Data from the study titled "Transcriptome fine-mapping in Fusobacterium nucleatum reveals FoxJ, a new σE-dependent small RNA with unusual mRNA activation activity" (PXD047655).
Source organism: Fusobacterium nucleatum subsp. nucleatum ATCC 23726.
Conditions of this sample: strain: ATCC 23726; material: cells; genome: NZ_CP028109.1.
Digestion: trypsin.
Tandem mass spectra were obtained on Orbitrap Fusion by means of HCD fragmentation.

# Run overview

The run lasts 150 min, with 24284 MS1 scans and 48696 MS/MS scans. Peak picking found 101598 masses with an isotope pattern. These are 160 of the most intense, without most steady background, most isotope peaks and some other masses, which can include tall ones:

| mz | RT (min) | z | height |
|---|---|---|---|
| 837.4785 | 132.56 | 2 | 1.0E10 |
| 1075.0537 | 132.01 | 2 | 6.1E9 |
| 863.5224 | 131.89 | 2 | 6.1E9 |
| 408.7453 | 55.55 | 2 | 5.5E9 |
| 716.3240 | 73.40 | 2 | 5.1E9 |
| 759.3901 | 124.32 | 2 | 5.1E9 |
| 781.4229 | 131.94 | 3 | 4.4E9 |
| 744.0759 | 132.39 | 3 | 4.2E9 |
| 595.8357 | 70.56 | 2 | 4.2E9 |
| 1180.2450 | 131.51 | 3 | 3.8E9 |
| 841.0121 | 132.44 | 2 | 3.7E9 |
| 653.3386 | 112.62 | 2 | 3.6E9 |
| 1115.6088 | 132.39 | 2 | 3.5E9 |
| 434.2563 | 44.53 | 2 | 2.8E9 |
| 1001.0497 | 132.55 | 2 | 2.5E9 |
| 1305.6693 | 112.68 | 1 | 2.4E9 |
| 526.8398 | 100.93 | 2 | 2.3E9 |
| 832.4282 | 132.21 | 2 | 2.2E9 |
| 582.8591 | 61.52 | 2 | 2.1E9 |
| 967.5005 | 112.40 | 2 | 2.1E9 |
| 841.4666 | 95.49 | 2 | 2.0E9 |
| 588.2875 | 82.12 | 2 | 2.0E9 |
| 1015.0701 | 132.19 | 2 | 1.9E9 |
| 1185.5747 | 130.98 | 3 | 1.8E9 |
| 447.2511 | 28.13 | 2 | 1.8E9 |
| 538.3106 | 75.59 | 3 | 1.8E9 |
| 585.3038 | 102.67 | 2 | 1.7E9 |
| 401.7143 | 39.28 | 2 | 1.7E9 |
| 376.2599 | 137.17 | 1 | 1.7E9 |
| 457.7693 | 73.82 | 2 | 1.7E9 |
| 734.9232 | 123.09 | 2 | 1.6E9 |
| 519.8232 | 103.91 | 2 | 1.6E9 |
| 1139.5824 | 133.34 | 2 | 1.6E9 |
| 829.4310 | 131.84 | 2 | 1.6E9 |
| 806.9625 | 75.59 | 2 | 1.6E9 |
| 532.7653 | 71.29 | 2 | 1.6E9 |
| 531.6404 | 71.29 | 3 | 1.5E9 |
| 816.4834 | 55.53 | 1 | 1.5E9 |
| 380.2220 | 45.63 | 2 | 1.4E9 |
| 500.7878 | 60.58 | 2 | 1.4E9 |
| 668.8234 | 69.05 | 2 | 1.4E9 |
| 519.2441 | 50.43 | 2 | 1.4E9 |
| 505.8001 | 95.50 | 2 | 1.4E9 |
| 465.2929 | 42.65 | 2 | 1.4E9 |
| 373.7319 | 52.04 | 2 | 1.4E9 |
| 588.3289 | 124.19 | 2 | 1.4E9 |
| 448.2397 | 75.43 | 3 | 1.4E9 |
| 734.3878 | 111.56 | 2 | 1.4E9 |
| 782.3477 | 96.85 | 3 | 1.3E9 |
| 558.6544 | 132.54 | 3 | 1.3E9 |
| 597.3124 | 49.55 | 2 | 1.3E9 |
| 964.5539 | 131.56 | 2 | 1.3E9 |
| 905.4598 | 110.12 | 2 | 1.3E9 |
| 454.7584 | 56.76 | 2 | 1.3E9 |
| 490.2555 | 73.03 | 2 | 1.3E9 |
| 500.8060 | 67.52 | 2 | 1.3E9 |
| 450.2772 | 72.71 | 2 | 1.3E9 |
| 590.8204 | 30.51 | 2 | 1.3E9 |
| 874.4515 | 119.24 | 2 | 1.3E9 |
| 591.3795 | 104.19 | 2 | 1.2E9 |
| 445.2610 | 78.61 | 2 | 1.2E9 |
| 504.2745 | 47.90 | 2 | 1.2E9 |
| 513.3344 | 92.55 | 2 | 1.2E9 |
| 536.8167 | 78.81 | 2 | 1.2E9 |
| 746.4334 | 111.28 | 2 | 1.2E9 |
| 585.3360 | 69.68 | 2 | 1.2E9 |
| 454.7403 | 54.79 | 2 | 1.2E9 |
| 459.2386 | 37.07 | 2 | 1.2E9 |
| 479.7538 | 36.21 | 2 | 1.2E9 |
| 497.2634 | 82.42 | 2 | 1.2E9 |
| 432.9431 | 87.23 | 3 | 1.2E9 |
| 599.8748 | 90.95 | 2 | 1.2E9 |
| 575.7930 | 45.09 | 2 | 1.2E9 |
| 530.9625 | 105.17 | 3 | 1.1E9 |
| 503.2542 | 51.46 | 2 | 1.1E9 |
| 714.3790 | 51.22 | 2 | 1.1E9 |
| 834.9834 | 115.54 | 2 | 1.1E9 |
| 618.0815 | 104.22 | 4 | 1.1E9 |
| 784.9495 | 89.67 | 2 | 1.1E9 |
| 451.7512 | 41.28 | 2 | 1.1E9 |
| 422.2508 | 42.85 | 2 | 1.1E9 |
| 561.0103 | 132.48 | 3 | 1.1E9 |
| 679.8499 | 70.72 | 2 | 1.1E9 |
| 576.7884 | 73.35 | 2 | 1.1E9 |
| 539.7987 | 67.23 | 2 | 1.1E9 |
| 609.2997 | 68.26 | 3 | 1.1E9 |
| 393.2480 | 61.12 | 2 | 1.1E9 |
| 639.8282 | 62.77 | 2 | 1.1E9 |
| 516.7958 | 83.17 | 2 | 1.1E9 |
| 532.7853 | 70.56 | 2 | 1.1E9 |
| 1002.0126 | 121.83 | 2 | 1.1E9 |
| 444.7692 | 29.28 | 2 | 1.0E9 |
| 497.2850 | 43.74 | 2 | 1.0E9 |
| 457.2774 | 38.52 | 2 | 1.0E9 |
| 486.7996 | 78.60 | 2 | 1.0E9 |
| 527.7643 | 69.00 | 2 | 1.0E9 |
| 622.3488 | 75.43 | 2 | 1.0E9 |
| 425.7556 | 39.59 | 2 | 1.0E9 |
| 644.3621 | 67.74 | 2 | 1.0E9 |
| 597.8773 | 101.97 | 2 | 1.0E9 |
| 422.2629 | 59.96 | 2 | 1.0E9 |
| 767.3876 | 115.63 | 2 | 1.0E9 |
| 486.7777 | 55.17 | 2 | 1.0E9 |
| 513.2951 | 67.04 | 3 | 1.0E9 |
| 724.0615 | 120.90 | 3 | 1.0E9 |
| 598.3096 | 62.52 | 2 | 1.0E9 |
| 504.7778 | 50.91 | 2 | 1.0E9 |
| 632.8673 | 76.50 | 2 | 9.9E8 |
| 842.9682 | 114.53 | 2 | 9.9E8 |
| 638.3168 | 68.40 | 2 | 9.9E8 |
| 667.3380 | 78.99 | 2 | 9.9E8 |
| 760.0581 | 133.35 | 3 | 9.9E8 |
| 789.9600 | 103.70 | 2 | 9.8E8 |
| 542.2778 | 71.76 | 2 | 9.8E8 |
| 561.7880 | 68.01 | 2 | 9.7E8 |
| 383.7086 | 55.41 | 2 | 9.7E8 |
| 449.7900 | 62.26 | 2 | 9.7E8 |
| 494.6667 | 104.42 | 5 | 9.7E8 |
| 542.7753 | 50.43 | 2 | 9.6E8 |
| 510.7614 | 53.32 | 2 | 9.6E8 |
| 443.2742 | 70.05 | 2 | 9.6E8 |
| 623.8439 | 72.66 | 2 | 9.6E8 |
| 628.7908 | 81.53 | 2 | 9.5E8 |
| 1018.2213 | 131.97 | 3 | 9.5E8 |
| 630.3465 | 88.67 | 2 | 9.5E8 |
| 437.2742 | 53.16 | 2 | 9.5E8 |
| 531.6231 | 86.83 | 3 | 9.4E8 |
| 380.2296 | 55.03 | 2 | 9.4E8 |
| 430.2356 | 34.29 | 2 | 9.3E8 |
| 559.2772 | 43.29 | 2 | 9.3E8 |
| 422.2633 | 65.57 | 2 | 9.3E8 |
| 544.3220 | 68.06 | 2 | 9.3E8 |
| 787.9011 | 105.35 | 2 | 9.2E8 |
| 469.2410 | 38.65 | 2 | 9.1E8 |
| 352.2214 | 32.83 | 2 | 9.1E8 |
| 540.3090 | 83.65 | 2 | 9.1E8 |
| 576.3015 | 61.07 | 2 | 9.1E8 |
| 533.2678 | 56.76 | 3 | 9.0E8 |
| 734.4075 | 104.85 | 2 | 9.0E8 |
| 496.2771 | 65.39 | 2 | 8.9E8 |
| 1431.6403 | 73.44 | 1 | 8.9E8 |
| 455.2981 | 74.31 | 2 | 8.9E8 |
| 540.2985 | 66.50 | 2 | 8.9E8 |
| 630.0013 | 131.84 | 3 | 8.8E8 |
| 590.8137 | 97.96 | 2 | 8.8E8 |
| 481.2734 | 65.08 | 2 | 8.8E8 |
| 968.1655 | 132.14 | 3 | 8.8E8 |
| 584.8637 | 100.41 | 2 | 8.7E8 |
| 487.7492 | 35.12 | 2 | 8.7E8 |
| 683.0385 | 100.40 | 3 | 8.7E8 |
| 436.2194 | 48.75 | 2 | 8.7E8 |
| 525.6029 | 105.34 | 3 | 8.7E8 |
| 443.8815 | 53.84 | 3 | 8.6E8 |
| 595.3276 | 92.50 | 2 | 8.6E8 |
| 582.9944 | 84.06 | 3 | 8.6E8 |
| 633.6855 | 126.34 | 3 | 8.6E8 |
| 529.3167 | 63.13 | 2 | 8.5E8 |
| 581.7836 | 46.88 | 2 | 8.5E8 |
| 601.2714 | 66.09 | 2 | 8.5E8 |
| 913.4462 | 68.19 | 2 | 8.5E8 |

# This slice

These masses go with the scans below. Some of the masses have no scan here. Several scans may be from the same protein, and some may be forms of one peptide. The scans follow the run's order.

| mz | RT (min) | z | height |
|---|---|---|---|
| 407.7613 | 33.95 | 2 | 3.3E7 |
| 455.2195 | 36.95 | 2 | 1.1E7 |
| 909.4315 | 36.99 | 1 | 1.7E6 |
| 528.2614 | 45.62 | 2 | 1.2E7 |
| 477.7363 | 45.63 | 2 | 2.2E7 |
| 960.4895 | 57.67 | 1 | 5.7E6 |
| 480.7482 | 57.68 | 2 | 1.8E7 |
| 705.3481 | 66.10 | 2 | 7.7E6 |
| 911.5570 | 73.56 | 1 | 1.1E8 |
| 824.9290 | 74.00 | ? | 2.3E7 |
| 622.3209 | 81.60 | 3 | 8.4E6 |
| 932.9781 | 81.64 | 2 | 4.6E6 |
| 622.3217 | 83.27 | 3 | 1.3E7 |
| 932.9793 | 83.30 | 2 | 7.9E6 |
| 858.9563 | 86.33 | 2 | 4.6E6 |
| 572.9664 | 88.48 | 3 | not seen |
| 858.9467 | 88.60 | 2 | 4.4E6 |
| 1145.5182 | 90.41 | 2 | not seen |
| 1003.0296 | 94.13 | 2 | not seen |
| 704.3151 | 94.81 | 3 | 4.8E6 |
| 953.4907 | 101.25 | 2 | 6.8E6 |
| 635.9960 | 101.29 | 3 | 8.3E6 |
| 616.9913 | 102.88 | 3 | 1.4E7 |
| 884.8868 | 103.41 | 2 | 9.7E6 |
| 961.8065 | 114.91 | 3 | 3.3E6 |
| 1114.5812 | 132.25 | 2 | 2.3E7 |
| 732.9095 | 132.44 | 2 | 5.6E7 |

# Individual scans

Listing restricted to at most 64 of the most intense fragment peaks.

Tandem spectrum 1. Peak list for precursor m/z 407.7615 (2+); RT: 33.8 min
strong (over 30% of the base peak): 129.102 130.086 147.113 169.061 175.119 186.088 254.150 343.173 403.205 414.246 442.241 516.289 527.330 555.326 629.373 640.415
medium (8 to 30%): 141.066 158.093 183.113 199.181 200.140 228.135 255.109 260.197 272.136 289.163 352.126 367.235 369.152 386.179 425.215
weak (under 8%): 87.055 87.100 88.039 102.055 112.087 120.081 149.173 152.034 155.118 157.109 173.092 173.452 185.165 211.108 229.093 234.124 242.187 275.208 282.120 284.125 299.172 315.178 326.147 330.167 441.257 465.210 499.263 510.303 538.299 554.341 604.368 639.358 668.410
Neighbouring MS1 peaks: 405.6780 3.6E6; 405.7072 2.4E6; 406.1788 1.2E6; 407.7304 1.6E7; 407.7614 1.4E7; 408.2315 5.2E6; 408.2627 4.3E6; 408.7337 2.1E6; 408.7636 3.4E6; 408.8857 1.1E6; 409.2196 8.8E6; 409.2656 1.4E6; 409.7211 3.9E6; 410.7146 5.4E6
Peak assignments: 102.055 [immonium E]; 112.087 [immonium R-NH3]; 129.102 [y1-H2O]; 130.086 [y1-NH3]; 147.113 [y1]; 242.187 [y2-H2O]; 260.197 [y2]; 315.178 [a3]; 326.147 [b3-NH3]; 343.173 [b3]; 414.246 [a4]; 425.215 [b4-NH3]; 442.241 [b4]; 527.330 [a5]; 538.299 [b5-NH3]; 555.326 [b5]; 640.415 [a6]; 668.410 [b6]
Possible identities:
1) RGEVIIK (95%)
Looks chimeric with: ANIINNR (2+, m/z 407.73): 175.119 [y1]; 186.088 [b2]; 289.163 [y2]; 299.172 [b3]; 403.205 [y3]; 516.289 [y4]; 629.373 [y5]

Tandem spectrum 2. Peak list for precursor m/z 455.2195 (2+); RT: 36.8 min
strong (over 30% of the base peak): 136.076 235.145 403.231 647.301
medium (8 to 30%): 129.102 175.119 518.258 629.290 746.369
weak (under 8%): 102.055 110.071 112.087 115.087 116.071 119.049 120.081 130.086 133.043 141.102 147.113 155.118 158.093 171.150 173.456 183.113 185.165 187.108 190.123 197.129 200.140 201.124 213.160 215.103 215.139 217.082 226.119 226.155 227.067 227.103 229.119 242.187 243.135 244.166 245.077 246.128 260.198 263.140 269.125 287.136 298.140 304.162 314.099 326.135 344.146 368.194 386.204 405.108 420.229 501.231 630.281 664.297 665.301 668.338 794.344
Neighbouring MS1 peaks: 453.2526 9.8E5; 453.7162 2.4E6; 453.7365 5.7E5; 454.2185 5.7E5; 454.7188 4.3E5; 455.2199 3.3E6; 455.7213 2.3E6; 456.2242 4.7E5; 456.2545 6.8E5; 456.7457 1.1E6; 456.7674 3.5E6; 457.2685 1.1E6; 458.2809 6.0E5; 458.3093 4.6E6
Peak assignments: 102.055 [immonium E]; 112.087 [immonium R-NH3]; 136.076 [immonium Y]; 158.093 [y1-NH3]; 175.119 [y1]; 187.108 [DV-CO internal]; 201.124 [VE-CO internal]; 215.103 [DV internal]; 217.082 [ED-CO internal]; 227.067 [ED-H2O internal]; 229.119 [VE internal]; 235.145 [a2]; 245.077 [ED internal]; 263.140 [b2]; 287.136 [y2-NH3]; 304.162 [y2]; 326.135 [VED-H2O internal]; 344.146 [VED internal]; 386.204 [y3-NH3]; 403.231 [y3]; 501.231 [y4-NH3]; 518.258 [y4]; 629.290 [y5-H2O]; 647.301 [y5]; 746.369 [y6]
Possible identities:
1) YVEDVER (99%)

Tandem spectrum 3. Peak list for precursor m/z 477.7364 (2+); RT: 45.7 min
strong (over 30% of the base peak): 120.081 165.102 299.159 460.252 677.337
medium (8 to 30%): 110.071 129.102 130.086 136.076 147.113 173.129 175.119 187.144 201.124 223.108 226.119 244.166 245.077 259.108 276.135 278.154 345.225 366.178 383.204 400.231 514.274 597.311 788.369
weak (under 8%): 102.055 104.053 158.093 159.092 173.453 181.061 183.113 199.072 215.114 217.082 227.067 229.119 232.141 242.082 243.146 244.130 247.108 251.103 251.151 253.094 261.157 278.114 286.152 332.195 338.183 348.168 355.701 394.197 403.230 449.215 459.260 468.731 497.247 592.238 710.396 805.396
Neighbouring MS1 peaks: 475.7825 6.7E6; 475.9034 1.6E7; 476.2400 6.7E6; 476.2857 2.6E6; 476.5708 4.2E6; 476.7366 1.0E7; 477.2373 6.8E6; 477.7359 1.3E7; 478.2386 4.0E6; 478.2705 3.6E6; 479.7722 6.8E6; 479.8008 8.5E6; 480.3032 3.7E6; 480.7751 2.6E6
Peak assignments: 102.055 [a1]; 110.071 [immonium H]; 158.093 [y1-NH3]; 175.119 [y1]; 215.114 [y2-NH3]; 217.082 [a2]; 227.067 [b2-H2O]; 232.141 [y2]; 245.077 [b2]; 299.159 [y5^2+]; 345.225 [y3]; 355.701 [y6^2+]; 366.178 [DLH internal]; 460.252 [y4]; 468.731 [p-H2O^2+]; 592.238 [b5-H2O]; 597.311 [y5]; 710.396 [y6]
Possible identities:
1) EDLHDLGR (99%)

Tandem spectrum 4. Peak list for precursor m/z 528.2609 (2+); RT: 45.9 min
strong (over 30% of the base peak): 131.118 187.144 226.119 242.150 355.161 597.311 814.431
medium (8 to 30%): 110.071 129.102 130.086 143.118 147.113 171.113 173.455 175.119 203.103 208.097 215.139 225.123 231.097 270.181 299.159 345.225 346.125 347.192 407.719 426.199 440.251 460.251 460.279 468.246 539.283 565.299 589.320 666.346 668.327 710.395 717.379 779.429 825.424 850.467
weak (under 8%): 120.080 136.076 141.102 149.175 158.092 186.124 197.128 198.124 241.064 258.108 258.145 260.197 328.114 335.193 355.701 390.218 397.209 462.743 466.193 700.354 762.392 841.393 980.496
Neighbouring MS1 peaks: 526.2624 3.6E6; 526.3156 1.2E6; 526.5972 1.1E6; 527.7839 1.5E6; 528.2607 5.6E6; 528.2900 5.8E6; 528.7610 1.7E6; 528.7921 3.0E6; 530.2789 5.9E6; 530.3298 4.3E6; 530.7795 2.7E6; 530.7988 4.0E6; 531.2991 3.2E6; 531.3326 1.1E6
Relative to scan 3, the neutral mass is about 101.05 Da heavier. The two peak together, so the shorter may have broken off the longer in the ion source. Recurring here: that scan's y1, y3, y4, y5, y5^2+, y6 and y6^2+. Shifted by that mass: scan 3's b2 to 346.125 (b3 here).
Peak assignments: 110.071 [immonium H]; 158.092 [y1-NH3]; 175.119 [y1]; 203.103 [a2]; 231.097 [b2]; 299.159 [y5^2+]; 328.114 [b3-H2O]; 345.225 [y3]; 346.125 [b3]; 355.701 [y6^2+]; 460.251 [y4]; 597.311 [y5]; 710.395 [y6]; 825.424 [y7]
Possible identities:
1) TEDLHDLGR (99%)

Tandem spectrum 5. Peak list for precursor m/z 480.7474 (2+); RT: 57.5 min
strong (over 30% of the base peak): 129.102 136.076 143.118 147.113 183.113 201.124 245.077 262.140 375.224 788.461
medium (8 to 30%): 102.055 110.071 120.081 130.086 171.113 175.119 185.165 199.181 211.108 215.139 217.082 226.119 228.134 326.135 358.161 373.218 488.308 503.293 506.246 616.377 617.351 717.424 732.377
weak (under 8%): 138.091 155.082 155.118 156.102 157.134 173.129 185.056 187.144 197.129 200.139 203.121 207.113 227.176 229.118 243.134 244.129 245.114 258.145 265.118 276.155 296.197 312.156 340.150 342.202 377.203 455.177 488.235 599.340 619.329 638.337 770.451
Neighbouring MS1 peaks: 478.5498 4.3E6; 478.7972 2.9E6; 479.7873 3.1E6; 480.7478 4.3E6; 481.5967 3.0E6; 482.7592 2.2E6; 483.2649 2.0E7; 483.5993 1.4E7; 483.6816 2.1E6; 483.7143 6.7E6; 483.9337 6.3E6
Peak assignments: 102.055 [a1]; 129.102 [y1-H2O]; 130.086 [y1-NH3]; 147.113 [y1]; 201.124 [a2]; 211.108 [b2-H2O]; 229.118 [b2]; 244.129 [y2-H2O]; 245.114 [y2-NH3]; 262.140 [y2]; 326.135 [b3-H2O]; 340.150 [DEL-H2O internal]; 342.202 [LLD internal]; 358.161 [DEL internal]; 375.224 [y3]; 455.177 [b4-H2O]; 488.308 [y4]; 599.340 [y5-H2O]; 617.351 [y5]; 732.377 [y6]
Possible identities:
1) EVDELLDK (99%)
Looks chimeric with: AVATLNTLR (2+, m/z 479.79): 171.113 [b2]; 175.119 [y1]; 503.293 [y4]; 616.377 [y5]; 717.424 [y6]; 788.461 [y7]

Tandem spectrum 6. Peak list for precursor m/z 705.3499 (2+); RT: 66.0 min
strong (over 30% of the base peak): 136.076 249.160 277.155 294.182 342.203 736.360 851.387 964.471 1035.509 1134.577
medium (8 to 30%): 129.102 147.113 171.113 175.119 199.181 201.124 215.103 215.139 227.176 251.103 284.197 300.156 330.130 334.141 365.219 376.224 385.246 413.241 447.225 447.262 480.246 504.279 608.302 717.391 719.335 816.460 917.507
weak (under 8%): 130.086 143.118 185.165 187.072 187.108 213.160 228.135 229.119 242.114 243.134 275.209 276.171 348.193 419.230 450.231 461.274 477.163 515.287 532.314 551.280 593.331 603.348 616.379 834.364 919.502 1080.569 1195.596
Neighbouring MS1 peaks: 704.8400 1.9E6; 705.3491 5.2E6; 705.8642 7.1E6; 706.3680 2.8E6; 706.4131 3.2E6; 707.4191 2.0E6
Peak assignments: 136.076 [immonium Y]; 175.119 [y1]; 187.108 [a2]; 215.103 [b2]; 330.130 [b3]; 504.279 [y4]; 603.348 [y5]; 717.391 [y6]; 816.460 [y7]; 917.507 [y8]; 1080.569 [y9]; 1195.596 [y10]
Possible identities:
1) VDDYTVNVTVER (99%)
Looks chimeric with: YIVALDQGTTSSR (2+, m/z 705.86): 277.155 [b2]; 376.224 [b3]; 447.262 [b4]; 450.231 [y4]; 551.280 [y5]; 608.302 [y6]; 736.360 [y7]; 851.387 [y8]; 964.471 [y9]; 1035.509 [y10]; 1134.577 [y11]

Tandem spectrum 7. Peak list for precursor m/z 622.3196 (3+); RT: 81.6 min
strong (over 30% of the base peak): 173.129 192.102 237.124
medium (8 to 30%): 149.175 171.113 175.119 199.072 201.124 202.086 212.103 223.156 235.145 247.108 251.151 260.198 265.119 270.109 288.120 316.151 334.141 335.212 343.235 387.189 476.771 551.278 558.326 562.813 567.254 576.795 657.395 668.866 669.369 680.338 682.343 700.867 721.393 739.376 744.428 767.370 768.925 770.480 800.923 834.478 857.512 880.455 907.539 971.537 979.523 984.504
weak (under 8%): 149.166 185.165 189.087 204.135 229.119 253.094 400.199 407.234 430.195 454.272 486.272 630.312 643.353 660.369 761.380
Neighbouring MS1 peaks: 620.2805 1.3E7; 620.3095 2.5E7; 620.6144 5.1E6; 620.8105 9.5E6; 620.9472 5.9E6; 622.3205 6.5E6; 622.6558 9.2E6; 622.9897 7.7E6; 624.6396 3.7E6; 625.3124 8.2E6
Peak assignments: 237.124 [a2]; 247.108 [b2-H2O]; 260.198 [y2]; 265.119 [b2]; 316.151 [SLD internal]; 334.141 [b3-H2O]; 343.235 [y3-CH4SO]; 407.234 [y3]; 430.195 [LDSN internal]; 454.272 [y8-CH4SO^2+]; 486.272 [y8^2+]; 558.326 [y5-CH4SO]; 643.353 [y11^2+]; 657.395 [y6-CH4SO]; 668.866 [y12-CH4SO^2+]; 669.369 [y12-CH4SO^2+ isotope]; 700.867 [y12^2+]; 721.393 [y6]; 768.925 [y14-CH4SO^2+]; 770.480 [y7-CH4SO]; 800.923 [y14^2+]; 834.478 [y7]; 907.539 [y8-CH4SO]; 971.537 [y8]
Possible identities:
1) YTSLDSNLHIVSQM(+15.99)LK (99%)

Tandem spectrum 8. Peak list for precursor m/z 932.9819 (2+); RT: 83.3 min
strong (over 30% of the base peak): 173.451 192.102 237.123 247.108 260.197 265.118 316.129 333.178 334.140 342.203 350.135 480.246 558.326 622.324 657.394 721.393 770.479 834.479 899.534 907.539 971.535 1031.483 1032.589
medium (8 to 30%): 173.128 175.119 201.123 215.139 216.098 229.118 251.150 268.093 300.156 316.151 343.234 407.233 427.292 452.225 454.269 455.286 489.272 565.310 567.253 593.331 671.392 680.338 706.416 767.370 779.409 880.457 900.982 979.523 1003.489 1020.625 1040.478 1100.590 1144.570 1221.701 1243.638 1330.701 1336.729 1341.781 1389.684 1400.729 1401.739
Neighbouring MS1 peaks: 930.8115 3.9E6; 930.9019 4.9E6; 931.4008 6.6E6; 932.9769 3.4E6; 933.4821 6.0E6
The same neutral mass as scan 7, at another charge, but 2 min later. Shared peaks include that scan's b2, y2, y3, y6, y7 and y8.
Peak assignments: 237.123 [a2]; 247.108 [b2-H2O]; 260.197 [y2]; 265.118 [b2]; 316.151 [SLD internal]; 334.140 [b3-H2O]; 343.234 [y3-CH4SO]; 407.233 [y3]; 452.225 [SNLH internal]; 558.326 [y5-CH4SO]; 622.324 [y5]; 657.394 [y6-CH4SO]; 721.393 [y6]; 770.479 [y7-CH4SO]; 834.479 [y7]; 900.982 [p-CH4SO^2+]; 907.539 [y8-CH4SO]; 971.535 [y8]; 1003.489 [a9]; 1020.625 [y9-CH4SO]; 1031.483 [b9]; 1144.570 [b10]; 1221.701 [y11-CH4SO]; 1243.638 [b11]; 1336.729 [y12-CH4SO]; 1400.729 [y12]; 1401.739 [y12 isotope]
Possible identities:
1) YTSLDSNLHIVSQM(+15.99)LK (99%)

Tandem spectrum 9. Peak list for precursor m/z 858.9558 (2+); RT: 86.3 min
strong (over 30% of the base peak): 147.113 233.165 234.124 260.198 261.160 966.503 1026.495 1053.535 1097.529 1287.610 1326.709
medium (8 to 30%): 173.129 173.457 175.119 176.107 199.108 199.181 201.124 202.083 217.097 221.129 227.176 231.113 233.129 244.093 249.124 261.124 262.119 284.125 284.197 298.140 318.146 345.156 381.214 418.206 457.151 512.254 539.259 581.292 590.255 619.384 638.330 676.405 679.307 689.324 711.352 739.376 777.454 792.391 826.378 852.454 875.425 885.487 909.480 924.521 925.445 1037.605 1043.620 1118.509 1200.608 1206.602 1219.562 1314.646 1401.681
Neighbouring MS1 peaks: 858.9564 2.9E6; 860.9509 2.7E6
Peak assignments: 147.113 [y1]; 260.198 [y2]; 619.384 [y5]; 676.405 [y6]; 679.307 [b6]; 777.454 [y7]; 792.391 [b7]; 924.521 [y8]; 1037.605 [y9]; 1097.529 [b10]
Possible identities:
1) KTDNGYIFTGPYVIK selected as M+1 (99%)

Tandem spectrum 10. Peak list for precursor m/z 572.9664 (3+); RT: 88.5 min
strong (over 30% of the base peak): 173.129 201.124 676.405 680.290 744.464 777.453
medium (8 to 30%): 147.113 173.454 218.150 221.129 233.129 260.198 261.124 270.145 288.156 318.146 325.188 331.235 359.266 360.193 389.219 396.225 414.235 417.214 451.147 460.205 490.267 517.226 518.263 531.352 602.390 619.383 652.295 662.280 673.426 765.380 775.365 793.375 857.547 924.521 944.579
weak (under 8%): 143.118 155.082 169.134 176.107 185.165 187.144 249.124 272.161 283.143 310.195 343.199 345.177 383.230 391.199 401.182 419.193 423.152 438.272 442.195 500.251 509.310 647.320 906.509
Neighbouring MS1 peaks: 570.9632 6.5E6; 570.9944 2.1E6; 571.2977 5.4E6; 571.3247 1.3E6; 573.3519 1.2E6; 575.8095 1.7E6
Peak assignments: 147.113 [y1]; 260.198 [y2]; 310.195 [y5^2+]; 318.146 [GPY internal]; 345.177 [b3]; 359.266 [y3]; 360.193 [PYV internal]; 417.214 [GPYV internal]; 419.193 [TGPY internal]; 442.195 [b4-H2O]; 451.147 [DN(+0.98)GY internal]; 460.205 [b4]; 517.226 [b5]; 619.383 [y5]; 652.295 [a6]; 662.280 [b6-H2O]; 676.405 [y6]; 680.290 [b6]; 765.380 [a7]; 775.365 [b7-H2O]; 777.453 [y7]; 793.375 [b7]; 906.509 [y8-H2O]; 924.521 [y8]
Possible identities:
1) KTDN(+0.98)GYIFTGPYVIK (98%)

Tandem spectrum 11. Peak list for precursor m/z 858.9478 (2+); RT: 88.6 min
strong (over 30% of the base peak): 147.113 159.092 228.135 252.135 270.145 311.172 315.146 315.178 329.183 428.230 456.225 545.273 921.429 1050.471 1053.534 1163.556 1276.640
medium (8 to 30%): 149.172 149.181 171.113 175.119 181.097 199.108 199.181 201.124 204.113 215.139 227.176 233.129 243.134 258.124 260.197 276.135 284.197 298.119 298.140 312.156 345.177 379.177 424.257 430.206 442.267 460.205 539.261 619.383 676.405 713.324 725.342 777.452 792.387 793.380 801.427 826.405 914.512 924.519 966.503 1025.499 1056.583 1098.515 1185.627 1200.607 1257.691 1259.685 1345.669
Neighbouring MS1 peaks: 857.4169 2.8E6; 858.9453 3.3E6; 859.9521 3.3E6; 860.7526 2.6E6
Same neutral mass as scan 10, at another charge and at about the same time. Recurring here: scan 10's b4, b7, y1, y2, y5, y6, y7 and y8.
Peak assignments: 147.113 [y1]; 260.197 [y2]; 345.177 [b3]; 460.205 [b4]; 619.383 [y5]; 676.405 [y6]; 777.452 [y7]; 793.380 [b7]; 924.519 [y8]; 1098.515 [b10]; 1257.691 [y11]
Possible identities:
1) KTDN(+0.98)GYIFTGPYVIK (90%)

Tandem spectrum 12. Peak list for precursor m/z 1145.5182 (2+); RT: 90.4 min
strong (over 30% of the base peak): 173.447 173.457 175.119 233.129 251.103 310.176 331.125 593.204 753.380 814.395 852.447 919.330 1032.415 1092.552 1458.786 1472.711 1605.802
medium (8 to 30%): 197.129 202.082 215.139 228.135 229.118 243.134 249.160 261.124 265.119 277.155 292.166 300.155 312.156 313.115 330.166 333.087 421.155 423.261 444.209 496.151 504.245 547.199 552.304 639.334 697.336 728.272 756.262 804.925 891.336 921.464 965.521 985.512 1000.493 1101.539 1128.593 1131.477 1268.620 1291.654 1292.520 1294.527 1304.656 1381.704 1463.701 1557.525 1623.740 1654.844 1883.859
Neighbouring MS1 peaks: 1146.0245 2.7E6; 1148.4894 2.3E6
Peak assignments: 251.103 [a2]; 292.166 [y2-H2O]; 310.176 [y2]; 312.156 [SEL-H2O internal]; 313.115 [NSE-H2O internal]; 330.166 [SEL internal]; 331.125 [NSE internal]; 333.087 [C(+57.02)GD internal]; 421.155 [PYC(+57.02) internal]; 423.261 [y3]; 444.209 [NSEL internal]; 496.151 [YC(+57.02)GD internal]; 504.245 [b4]; 552.304 [y4]; 593.204 [PYC(+57.02)GD internal]; 639.334 [y5]; 753.380 [y6]; 756.262 [PYC(+57.02)GDY internal]; 852.447 [y7]; 965.521 [y8]; 1128.593 [y9]; 1291.654 [y10]; 1463.701 [y12]; 1623.740 [y13]; 1883.859 [y15]
Possible identities:
1) DYKPYC(+57.02)GDYYIVNSELYK (99%)

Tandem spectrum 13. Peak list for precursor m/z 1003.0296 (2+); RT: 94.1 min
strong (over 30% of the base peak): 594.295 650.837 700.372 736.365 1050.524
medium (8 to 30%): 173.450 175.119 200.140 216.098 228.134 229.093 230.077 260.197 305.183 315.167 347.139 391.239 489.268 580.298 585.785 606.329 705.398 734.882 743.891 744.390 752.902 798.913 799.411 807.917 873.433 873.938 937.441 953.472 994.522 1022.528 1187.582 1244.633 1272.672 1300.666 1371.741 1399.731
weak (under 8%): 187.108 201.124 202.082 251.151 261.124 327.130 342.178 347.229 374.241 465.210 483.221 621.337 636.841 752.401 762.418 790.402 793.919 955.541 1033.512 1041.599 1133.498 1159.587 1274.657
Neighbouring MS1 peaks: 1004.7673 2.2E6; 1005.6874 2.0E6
Peak assignments: 187.108 [VS internal]; 200.140 [NL-CO internal]; 201.124 [SL internal]; 202.082 [SN internal]; 216.098 [SQ internal]; 228.134 [NL internal]; 251.151 [LH internal]; 260.197 [y2]; 315.167 [SNL internal]; 347.139 [SQM internal]; 391.239 [y3]; 585.785 [b10-NH3^2+]; 594.295 [b10^2+]; 606.329 [y5]; 621.337 [b5]; 650.837 [b11^2+]; 700.372 [b12^2+]; 705.398 [y6]; 734.882 [b13-H2O^2+]; 736.365 [b6]; 743.891 [b13^2+]; 744.390 [b13^2+ isotope]; 798.913 [b14-H2O^2+]; 799.411 [b14-NH3^2+]; 807.917 [b14^2+]; 873.433 [b15^2+]; 873.938 [b15^2+ isotope]; 937.441 [b8]; 955.541 [y8]; 994.522 [p-NH3^2+]; 1022.528 [a9]; 1050.524 [b9]; 1159.587 [a10]; 1187.582 [b10]; 1272.672 [a11]; 1300.666 [b11]; 1371.741 [a12]; 1399.731 [b12]
Possible identities:
1) RYTSLDSNLHIVSQMLK (99%)

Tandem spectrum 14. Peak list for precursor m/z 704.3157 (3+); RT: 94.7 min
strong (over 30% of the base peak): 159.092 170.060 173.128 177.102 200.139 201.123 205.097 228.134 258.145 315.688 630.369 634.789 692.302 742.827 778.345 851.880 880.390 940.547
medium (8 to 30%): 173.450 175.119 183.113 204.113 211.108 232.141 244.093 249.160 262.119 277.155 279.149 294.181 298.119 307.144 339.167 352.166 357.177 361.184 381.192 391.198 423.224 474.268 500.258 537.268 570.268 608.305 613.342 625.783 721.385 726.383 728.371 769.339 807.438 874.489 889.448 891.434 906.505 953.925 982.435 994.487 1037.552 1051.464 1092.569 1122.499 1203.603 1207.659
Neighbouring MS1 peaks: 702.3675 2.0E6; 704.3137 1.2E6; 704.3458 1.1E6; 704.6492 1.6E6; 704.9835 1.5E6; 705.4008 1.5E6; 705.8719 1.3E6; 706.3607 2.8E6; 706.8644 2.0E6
Peak assignments: 175.119 [y1]; 177.102 [a2]; 205.097 [b2]; 232.141 [y2]; 262.119 [GFG internal]; 315.688 [y5^2+]; 352.166 [b3]; 361.184 [y3]; 500.258 [y4-NH3]; 570.268 [y9^2+]; 613.342 [y5-NH3]; 625.783 [y10-H2O^2+]; 630.369 [y5]; 634.789 [y10^2+]; 692.302 [y11^2+]; 728.371 [y6-NH3]; 742.827 [y12^2+]; 769.339 [y13-H2O^2+]; 778.345 [y13^2+]; 851.880 [y14^2+]; 880.390 [y15^2+]; 891.434 [y7-NH3]; 953.925 [y16^2+]; 982.435 [y17^2+]; 1051.464 [y8-NH3]; 1122.499 [y9-NH3]
Possible identities:
1) FGFGFATDEAC(+57.02)YDIREGR (99%)
Looks chimeric with: WQGNSIIANFEK (2+, m/z 703.86): 423.224 [y3]; 537.268 [y4]; 608.305 [y5]; 721.385 [y6]; 1092.569 [y10]

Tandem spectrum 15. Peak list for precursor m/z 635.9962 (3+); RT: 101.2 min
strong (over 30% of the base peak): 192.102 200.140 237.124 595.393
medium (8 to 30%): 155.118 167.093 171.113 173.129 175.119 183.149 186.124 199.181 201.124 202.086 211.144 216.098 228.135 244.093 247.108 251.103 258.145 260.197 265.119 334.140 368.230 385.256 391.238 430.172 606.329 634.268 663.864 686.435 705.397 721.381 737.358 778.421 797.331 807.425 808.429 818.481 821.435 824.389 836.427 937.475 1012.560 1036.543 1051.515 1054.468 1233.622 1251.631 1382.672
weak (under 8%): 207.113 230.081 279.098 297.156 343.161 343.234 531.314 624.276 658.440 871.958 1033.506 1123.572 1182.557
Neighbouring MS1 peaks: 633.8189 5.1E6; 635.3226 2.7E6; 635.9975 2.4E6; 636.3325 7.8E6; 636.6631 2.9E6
Relative to scan 8, the neutral mass is about 41.02 Da heavier. The peaks in common include scan 8's b2 and y2. Shifted by that mass: scan 8's y8 to 1012.560.
Peak assignments: 237.124 [a2]; 247.108 [b2-H2O]; 260.197 [y2]; 265.119 [b2]; 334.140 [b3-H2O]; 391.238 [y3]; 606.329 [y5]; 663.864 [y11^2+]; 705.397 [y6]; 721.381 [y12^2+]; 818.481 [y7]; 821.435 [y14^2+]; 871.958 [y15^2+]; 1012.560 [y8]
Possible identities:
1) YTSLDSNLH(+57.02)IVSQMLK (90%)

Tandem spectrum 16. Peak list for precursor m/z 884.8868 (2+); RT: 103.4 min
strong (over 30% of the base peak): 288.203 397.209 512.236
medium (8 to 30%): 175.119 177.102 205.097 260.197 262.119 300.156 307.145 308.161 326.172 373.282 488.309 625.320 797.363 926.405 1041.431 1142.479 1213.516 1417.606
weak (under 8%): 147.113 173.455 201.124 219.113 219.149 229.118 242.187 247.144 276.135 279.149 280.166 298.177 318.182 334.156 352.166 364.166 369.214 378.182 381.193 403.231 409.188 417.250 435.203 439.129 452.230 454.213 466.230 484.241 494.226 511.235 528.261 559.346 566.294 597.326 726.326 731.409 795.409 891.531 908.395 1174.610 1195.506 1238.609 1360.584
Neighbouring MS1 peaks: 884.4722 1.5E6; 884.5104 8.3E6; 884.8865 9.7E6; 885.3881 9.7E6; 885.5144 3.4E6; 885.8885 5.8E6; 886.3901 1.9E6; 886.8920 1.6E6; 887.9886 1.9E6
Against scan 14, the neutral mass is about 342.17 Da lighter. Recurring here: scan 14's b2, b3 and y1. Shifted by that mass: scan 14's y5 to 288.203 (y2 here).
Peak assignments: 175.119 [y1]; 177.102 [a2]; 205.097 [b2]; 262.119 [GFG internal]; 276.135 [GFA internal]; 288.203 [y2]; 334.156 [b3-H2O]; 352.166 [b3]; 381.193 [a4]; 403.231 [y3]; 409.188 [b4]; 439.129 [C(+57.02)YD internal]; 566.294 [y4]; 726.326 [y5]; 797.363 [y6]; 908.395 [y7-H2O]; 926.405 [y7]; 1041.431 [y8]; 1142.479 [y9]; 1195.506 [y10-H2O]; 1213.516 [y10]; 1360.584 [y11]; 1417.606 [y12]
Possible identities:
1) FGFGFATDEAC(+57.02)YDIR (99%)

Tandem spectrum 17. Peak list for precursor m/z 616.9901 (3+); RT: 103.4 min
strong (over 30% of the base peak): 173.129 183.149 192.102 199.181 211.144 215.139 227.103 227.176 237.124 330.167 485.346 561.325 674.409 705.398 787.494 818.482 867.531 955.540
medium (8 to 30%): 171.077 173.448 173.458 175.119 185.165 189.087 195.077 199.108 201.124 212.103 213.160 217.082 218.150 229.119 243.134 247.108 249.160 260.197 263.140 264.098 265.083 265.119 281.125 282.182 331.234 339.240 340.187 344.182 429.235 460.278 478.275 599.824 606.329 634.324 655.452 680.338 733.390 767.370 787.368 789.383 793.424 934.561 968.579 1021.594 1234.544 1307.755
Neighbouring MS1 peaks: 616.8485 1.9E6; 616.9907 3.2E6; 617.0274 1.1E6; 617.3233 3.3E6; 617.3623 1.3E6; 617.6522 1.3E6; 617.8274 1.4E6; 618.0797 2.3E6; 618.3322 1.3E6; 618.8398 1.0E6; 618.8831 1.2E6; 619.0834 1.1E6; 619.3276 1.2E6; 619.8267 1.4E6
Relative to scan 15, the neutral mass is about 57.02 Da lighter. The peaks in common include scan 15's b2, y2, y5, y6 and y7. Moved by the same mass: scan 15's y8 to 955.540.
Peak assignments: 237.124 [a2]; 247.108 [b2-H2O]; 260.197 [y2]; 265.119 [b2]; 478.275 [y8^2+]; 606.329 [y5]; 705.398 [y6]; 818.482 [y7]; 955.540 [y8]
Possible identities:
1) YTSLDSNLHIVSQMLK (90%)

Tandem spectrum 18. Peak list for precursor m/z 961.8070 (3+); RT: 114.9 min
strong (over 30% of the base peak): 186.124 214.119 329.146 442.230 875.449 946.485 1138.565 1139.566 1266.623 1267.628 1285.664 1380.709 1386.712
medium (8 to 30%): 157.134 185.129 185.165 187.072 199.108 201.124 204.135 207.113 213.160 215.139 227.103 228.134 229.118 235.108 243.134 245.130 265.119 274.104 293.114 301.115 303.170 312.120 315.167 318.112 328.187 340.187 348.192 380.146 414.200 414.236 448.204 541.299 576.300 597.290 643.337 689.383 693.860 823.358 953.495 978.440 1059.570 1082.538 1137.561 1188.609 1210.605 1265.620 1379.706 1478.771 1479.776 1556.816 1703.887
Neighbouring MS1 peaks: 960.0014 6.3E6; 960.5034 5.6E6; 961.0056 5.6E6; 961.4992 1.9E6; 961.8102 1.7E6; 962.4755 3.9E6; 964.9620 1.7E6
Peak assignments: 157.134 [a2]; 185.129 [b2]; 186.124 [y2-H2O]; 204.135 [y2]; 274.104 [ESG internal]; 315.167 [y3-H2O]; 318.112 [DMA internal]; 340.187 [PEI internal]; 348.192 [b3]; 380.146 [YES internal]; 448.204 [y4]; 576.300 [y5]; 597.290 [PEIAGE internal]; 643.337 [y12^2+]; 689.383 [y6]; 693.860 [y13^2+]; 875.449 [y8]; 946.485 [y9]; 953.495 [y18^2+]; 978.440 [b9]; 1059.570 [y10]; 1188.609 [y11]; 1285.664 [y12]; 1386.712 [y13]; 1556.816 [y15]; 1703.887 [y16]
Possible identities:
1) LAYESGELDMAFGITPEIAGELKDEGK (99%)

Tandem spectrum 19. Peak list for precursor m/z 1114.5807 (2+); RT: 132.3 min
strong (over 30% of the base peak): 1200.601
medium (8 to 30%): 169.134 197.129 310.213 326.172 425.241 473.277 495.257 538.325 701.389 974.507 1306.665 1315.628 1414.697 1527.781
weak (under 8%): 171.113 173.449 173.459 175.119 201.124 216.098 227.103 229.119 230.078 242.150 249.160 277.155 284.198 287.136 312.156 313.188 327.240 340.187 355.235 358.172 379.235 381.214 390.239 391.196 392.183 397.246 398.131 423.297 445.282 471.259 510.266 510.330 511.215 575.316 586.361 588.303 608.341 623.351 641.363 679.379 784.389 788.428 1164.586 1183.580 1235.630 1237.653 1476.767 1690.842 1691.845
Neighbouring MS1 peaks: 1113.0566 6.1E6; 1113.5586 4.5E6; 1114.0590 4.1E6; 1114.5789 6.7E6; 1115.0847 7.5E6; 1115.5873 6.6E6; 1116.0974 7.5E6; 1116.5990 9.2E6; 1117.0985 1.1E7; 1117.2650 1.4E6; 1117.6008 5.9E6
Peak assignments: 169.134 [PV-CO internal]; 171.113 [VA internal]; 175.119 [y1]; 197.129 [PV internal]; 201.124 [a2]; 227.103 [PE internal]; 229.119 [b2]; 249.160 [LY-CO internal]; 277.155 [LY internal]; 284.198 [VAL internal]; 287.136 [y2-NH3]; 310.213 [LPV internal]; 312.156 [VDP internal]; 326.172 [b3]; 390.239 [LYL internal]; 391.196 [y3]; 397.246 [a4]; 423.297 [LPVL internal]; 425.241 [b4]; 473.277 [PVLY internal]; 510.330 [a5]; 538.325 [b5]; 575.316 [y5]; 586.361 [PVLYL internal]; 701.389 [b6]; 788.428 [y7]; 974.507 [y8]; 1183.580 [y10-NH3]; 1200.601 [y10]; 1315.628 [y11]; 1414.697 [y12]; 1527.781 [y13]; 1690.842 [y14]; 1691.845 [y14 isotope]
Possible identities:
1) DLPVLYLVDPEWNVALSER (99%)

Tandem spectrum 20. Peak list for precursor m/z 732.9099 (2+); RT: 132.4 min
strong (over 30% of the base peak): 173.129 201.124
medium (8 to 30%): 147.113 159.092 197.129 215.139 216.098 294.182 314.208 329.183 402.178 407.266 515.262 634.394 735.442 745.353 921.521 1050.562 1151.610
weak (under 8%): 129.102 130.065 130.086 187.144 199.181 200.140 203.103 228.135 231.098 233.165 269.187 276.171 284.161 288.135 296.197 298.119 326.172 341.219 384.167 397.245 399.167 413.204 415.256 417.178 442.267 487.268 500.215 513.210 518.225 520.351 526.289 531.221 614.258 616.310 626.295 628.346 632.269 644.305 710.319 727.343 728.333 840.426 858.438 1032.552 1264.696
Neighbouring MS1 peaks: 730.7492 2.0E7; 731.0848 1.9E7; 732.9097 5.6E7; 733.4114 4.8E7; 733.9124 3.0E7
Peak assignments: 129.102 [y1-H2O]; 130.086 [y1-NH3]; 147.113 [y1]; 159.092 [immonium W]; 173.129 [a2]; 187.144 [LT-CO internal]; 197.129 [LT-H2O internal]; 200.140 [NI-CO internal]; 201.124 [b2]; 203.103 [TE-CO internal]; 215.139 [LT internal]; 216.098 [TN internal]; 228.135 [NI internal]; 231.098 [TE internal]; 276.171 [y2-H2O]; 288.135 [WT internal]; 294.182 [y2]; 296.197 [b3-H2O]; 314.208 [b3]; 329.183 [TNI internal]; 341.219 [NII internal]; 384.167 [WTN-H2O internal]; 397.245 [b4-H2O]; 399.167 [TEW-H2O internal]; 402.178 [WTN internal]; 407.266 [y3]; 415.256 [b4]; 417.178 [TEW internal]; 442.267 [TNII internal]; 515.262 [WTNI internal]; 518.225 [TEWT internal]; 520.351 [y4]; 526.289 [b5-H2O]; 531.221 [EWTN internal]; 634.394 [y5]; 735.442 [y6]; 921.521 [y7]; 1032.552 [y8-H2O]; 1050.562 [y8]; 1151.610 [y9]; 1264.696 [y10]
Possible identities:
1) SLLTEWTNIIFK (99%)

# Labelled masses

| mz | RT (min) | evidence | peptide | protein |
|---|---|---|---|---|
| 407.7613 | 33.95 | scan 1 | RGEVIIK | oppA |
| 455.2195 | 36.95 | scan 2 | YVEDVER | oppA |
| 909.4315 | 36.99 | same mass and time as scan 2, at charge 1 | YVEDVER | oppA |
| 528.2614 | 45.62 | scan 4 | TEDLHDLGR | N-acetyl sugar amidotransferase (D5RFF6) |
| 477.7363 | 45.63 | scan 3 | EDLHDLGR | N-acetyl sugar amidotransferase (D5RFF6) |
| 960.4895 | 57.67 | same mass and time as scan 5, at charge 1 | EVDELLDK | oppA |
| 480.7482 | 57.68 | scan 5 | EVDELLDK | oppA |
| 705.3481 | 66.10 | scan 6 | VDDYTVNVTVER | oppA |
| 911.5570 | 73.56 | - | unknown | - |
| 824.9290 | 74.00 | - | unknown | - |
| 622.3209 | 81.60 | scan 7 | YTSLDSNLHIVSQM(+15.99)LK | N-acetyl sugar amidotransferase (D5RFF6) |
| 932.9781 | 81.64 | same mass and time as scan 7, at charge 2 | YTSLDSNLHIVSQM(+15.99)LK | N-acetyl sugar amidotransferase (D5RFF6) |
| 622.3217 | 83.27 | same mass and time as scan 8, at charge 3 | YTSLDSNLHIVSQM(+15.99)LK | N-acetyl sugar amidotransferase (D5RFF6) |
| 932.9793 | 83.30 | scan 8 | YTSLDSNLHIVSQM(+15.99)LK | N-acetyl sugar amidotransferase (D5RFF6) |
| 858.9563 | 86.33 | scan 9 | KTDNGYIFTGPYVIK selected as M+1 | oppA |
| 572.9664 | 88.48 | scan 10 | KTDN(+0.98)GYIFTGPYVIK | oppA |
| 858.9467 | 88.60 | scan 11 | KTDN(+0.98)GYIFTGPYVIK | oppA |
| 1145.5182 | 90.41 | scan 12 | DYKPYC(+57.02)GDYYIVNSELYK | oppA |
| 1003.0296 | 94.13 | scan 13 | RYTSLDSNLHIVSQMLK | N-acetyl sugar amidotransferase (D5RFF6) |
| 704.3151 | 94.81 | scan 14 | FGFGFATDEAC(+57.02)YDIREGR | N-acetyl sugar amidotransferase (D5RFF6) |
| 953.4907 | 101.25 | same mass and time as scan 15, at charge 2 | YTSLDSNLH(+57.02)IVSQMLK | N-acetyl sugar amidotransferase (D5RFF6) |
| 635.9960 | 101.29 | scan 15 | YTSLDSNLH(+57.02)IVSQMLK | N-acetyl sugar amidotransferase (D5RFF6) |
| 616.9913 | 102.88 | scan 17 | YTSLDSNLHIVSQMLK | N-acetyl sugar amidotransferase (D5RFF6) |
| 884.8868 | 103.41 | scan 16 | FGFGFATDEAC(+57.02)YDIR | N-acetyl sugar amidotransferase (D5RFF6) |
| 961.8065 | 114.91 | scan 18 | LAYESGELDMAFGITPEIAGELKDEGK | oppA |
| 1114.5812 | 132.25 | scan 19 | DLPVLYLVDPEWNVALSER | oppA |
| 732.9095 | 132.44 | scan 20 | SLLTEWTNIIFK | oppA |

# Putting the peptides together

- Scans 1, 2, 5, 6, 9, 10, 11, 12, 18, 19 and 20: 9 peptides of ABC transporter, substrate-binding protein, family 5 (oppA, D5RFD6). These scans cover residues 80-86, 139-150, 157-183, 205-211, 221-247, 430-437, 461-479 and 482-499 of its 499 residues.
- Scans 3, 4, 7, 8, 13, 14, 15, 16 and 17: 6 peptides of N-acetyl sugar amidotransferase (HMPREF0397_1941, D5RFF6). These scans cover residues 260-268, 271-287 and 291-308 of its 374 residues.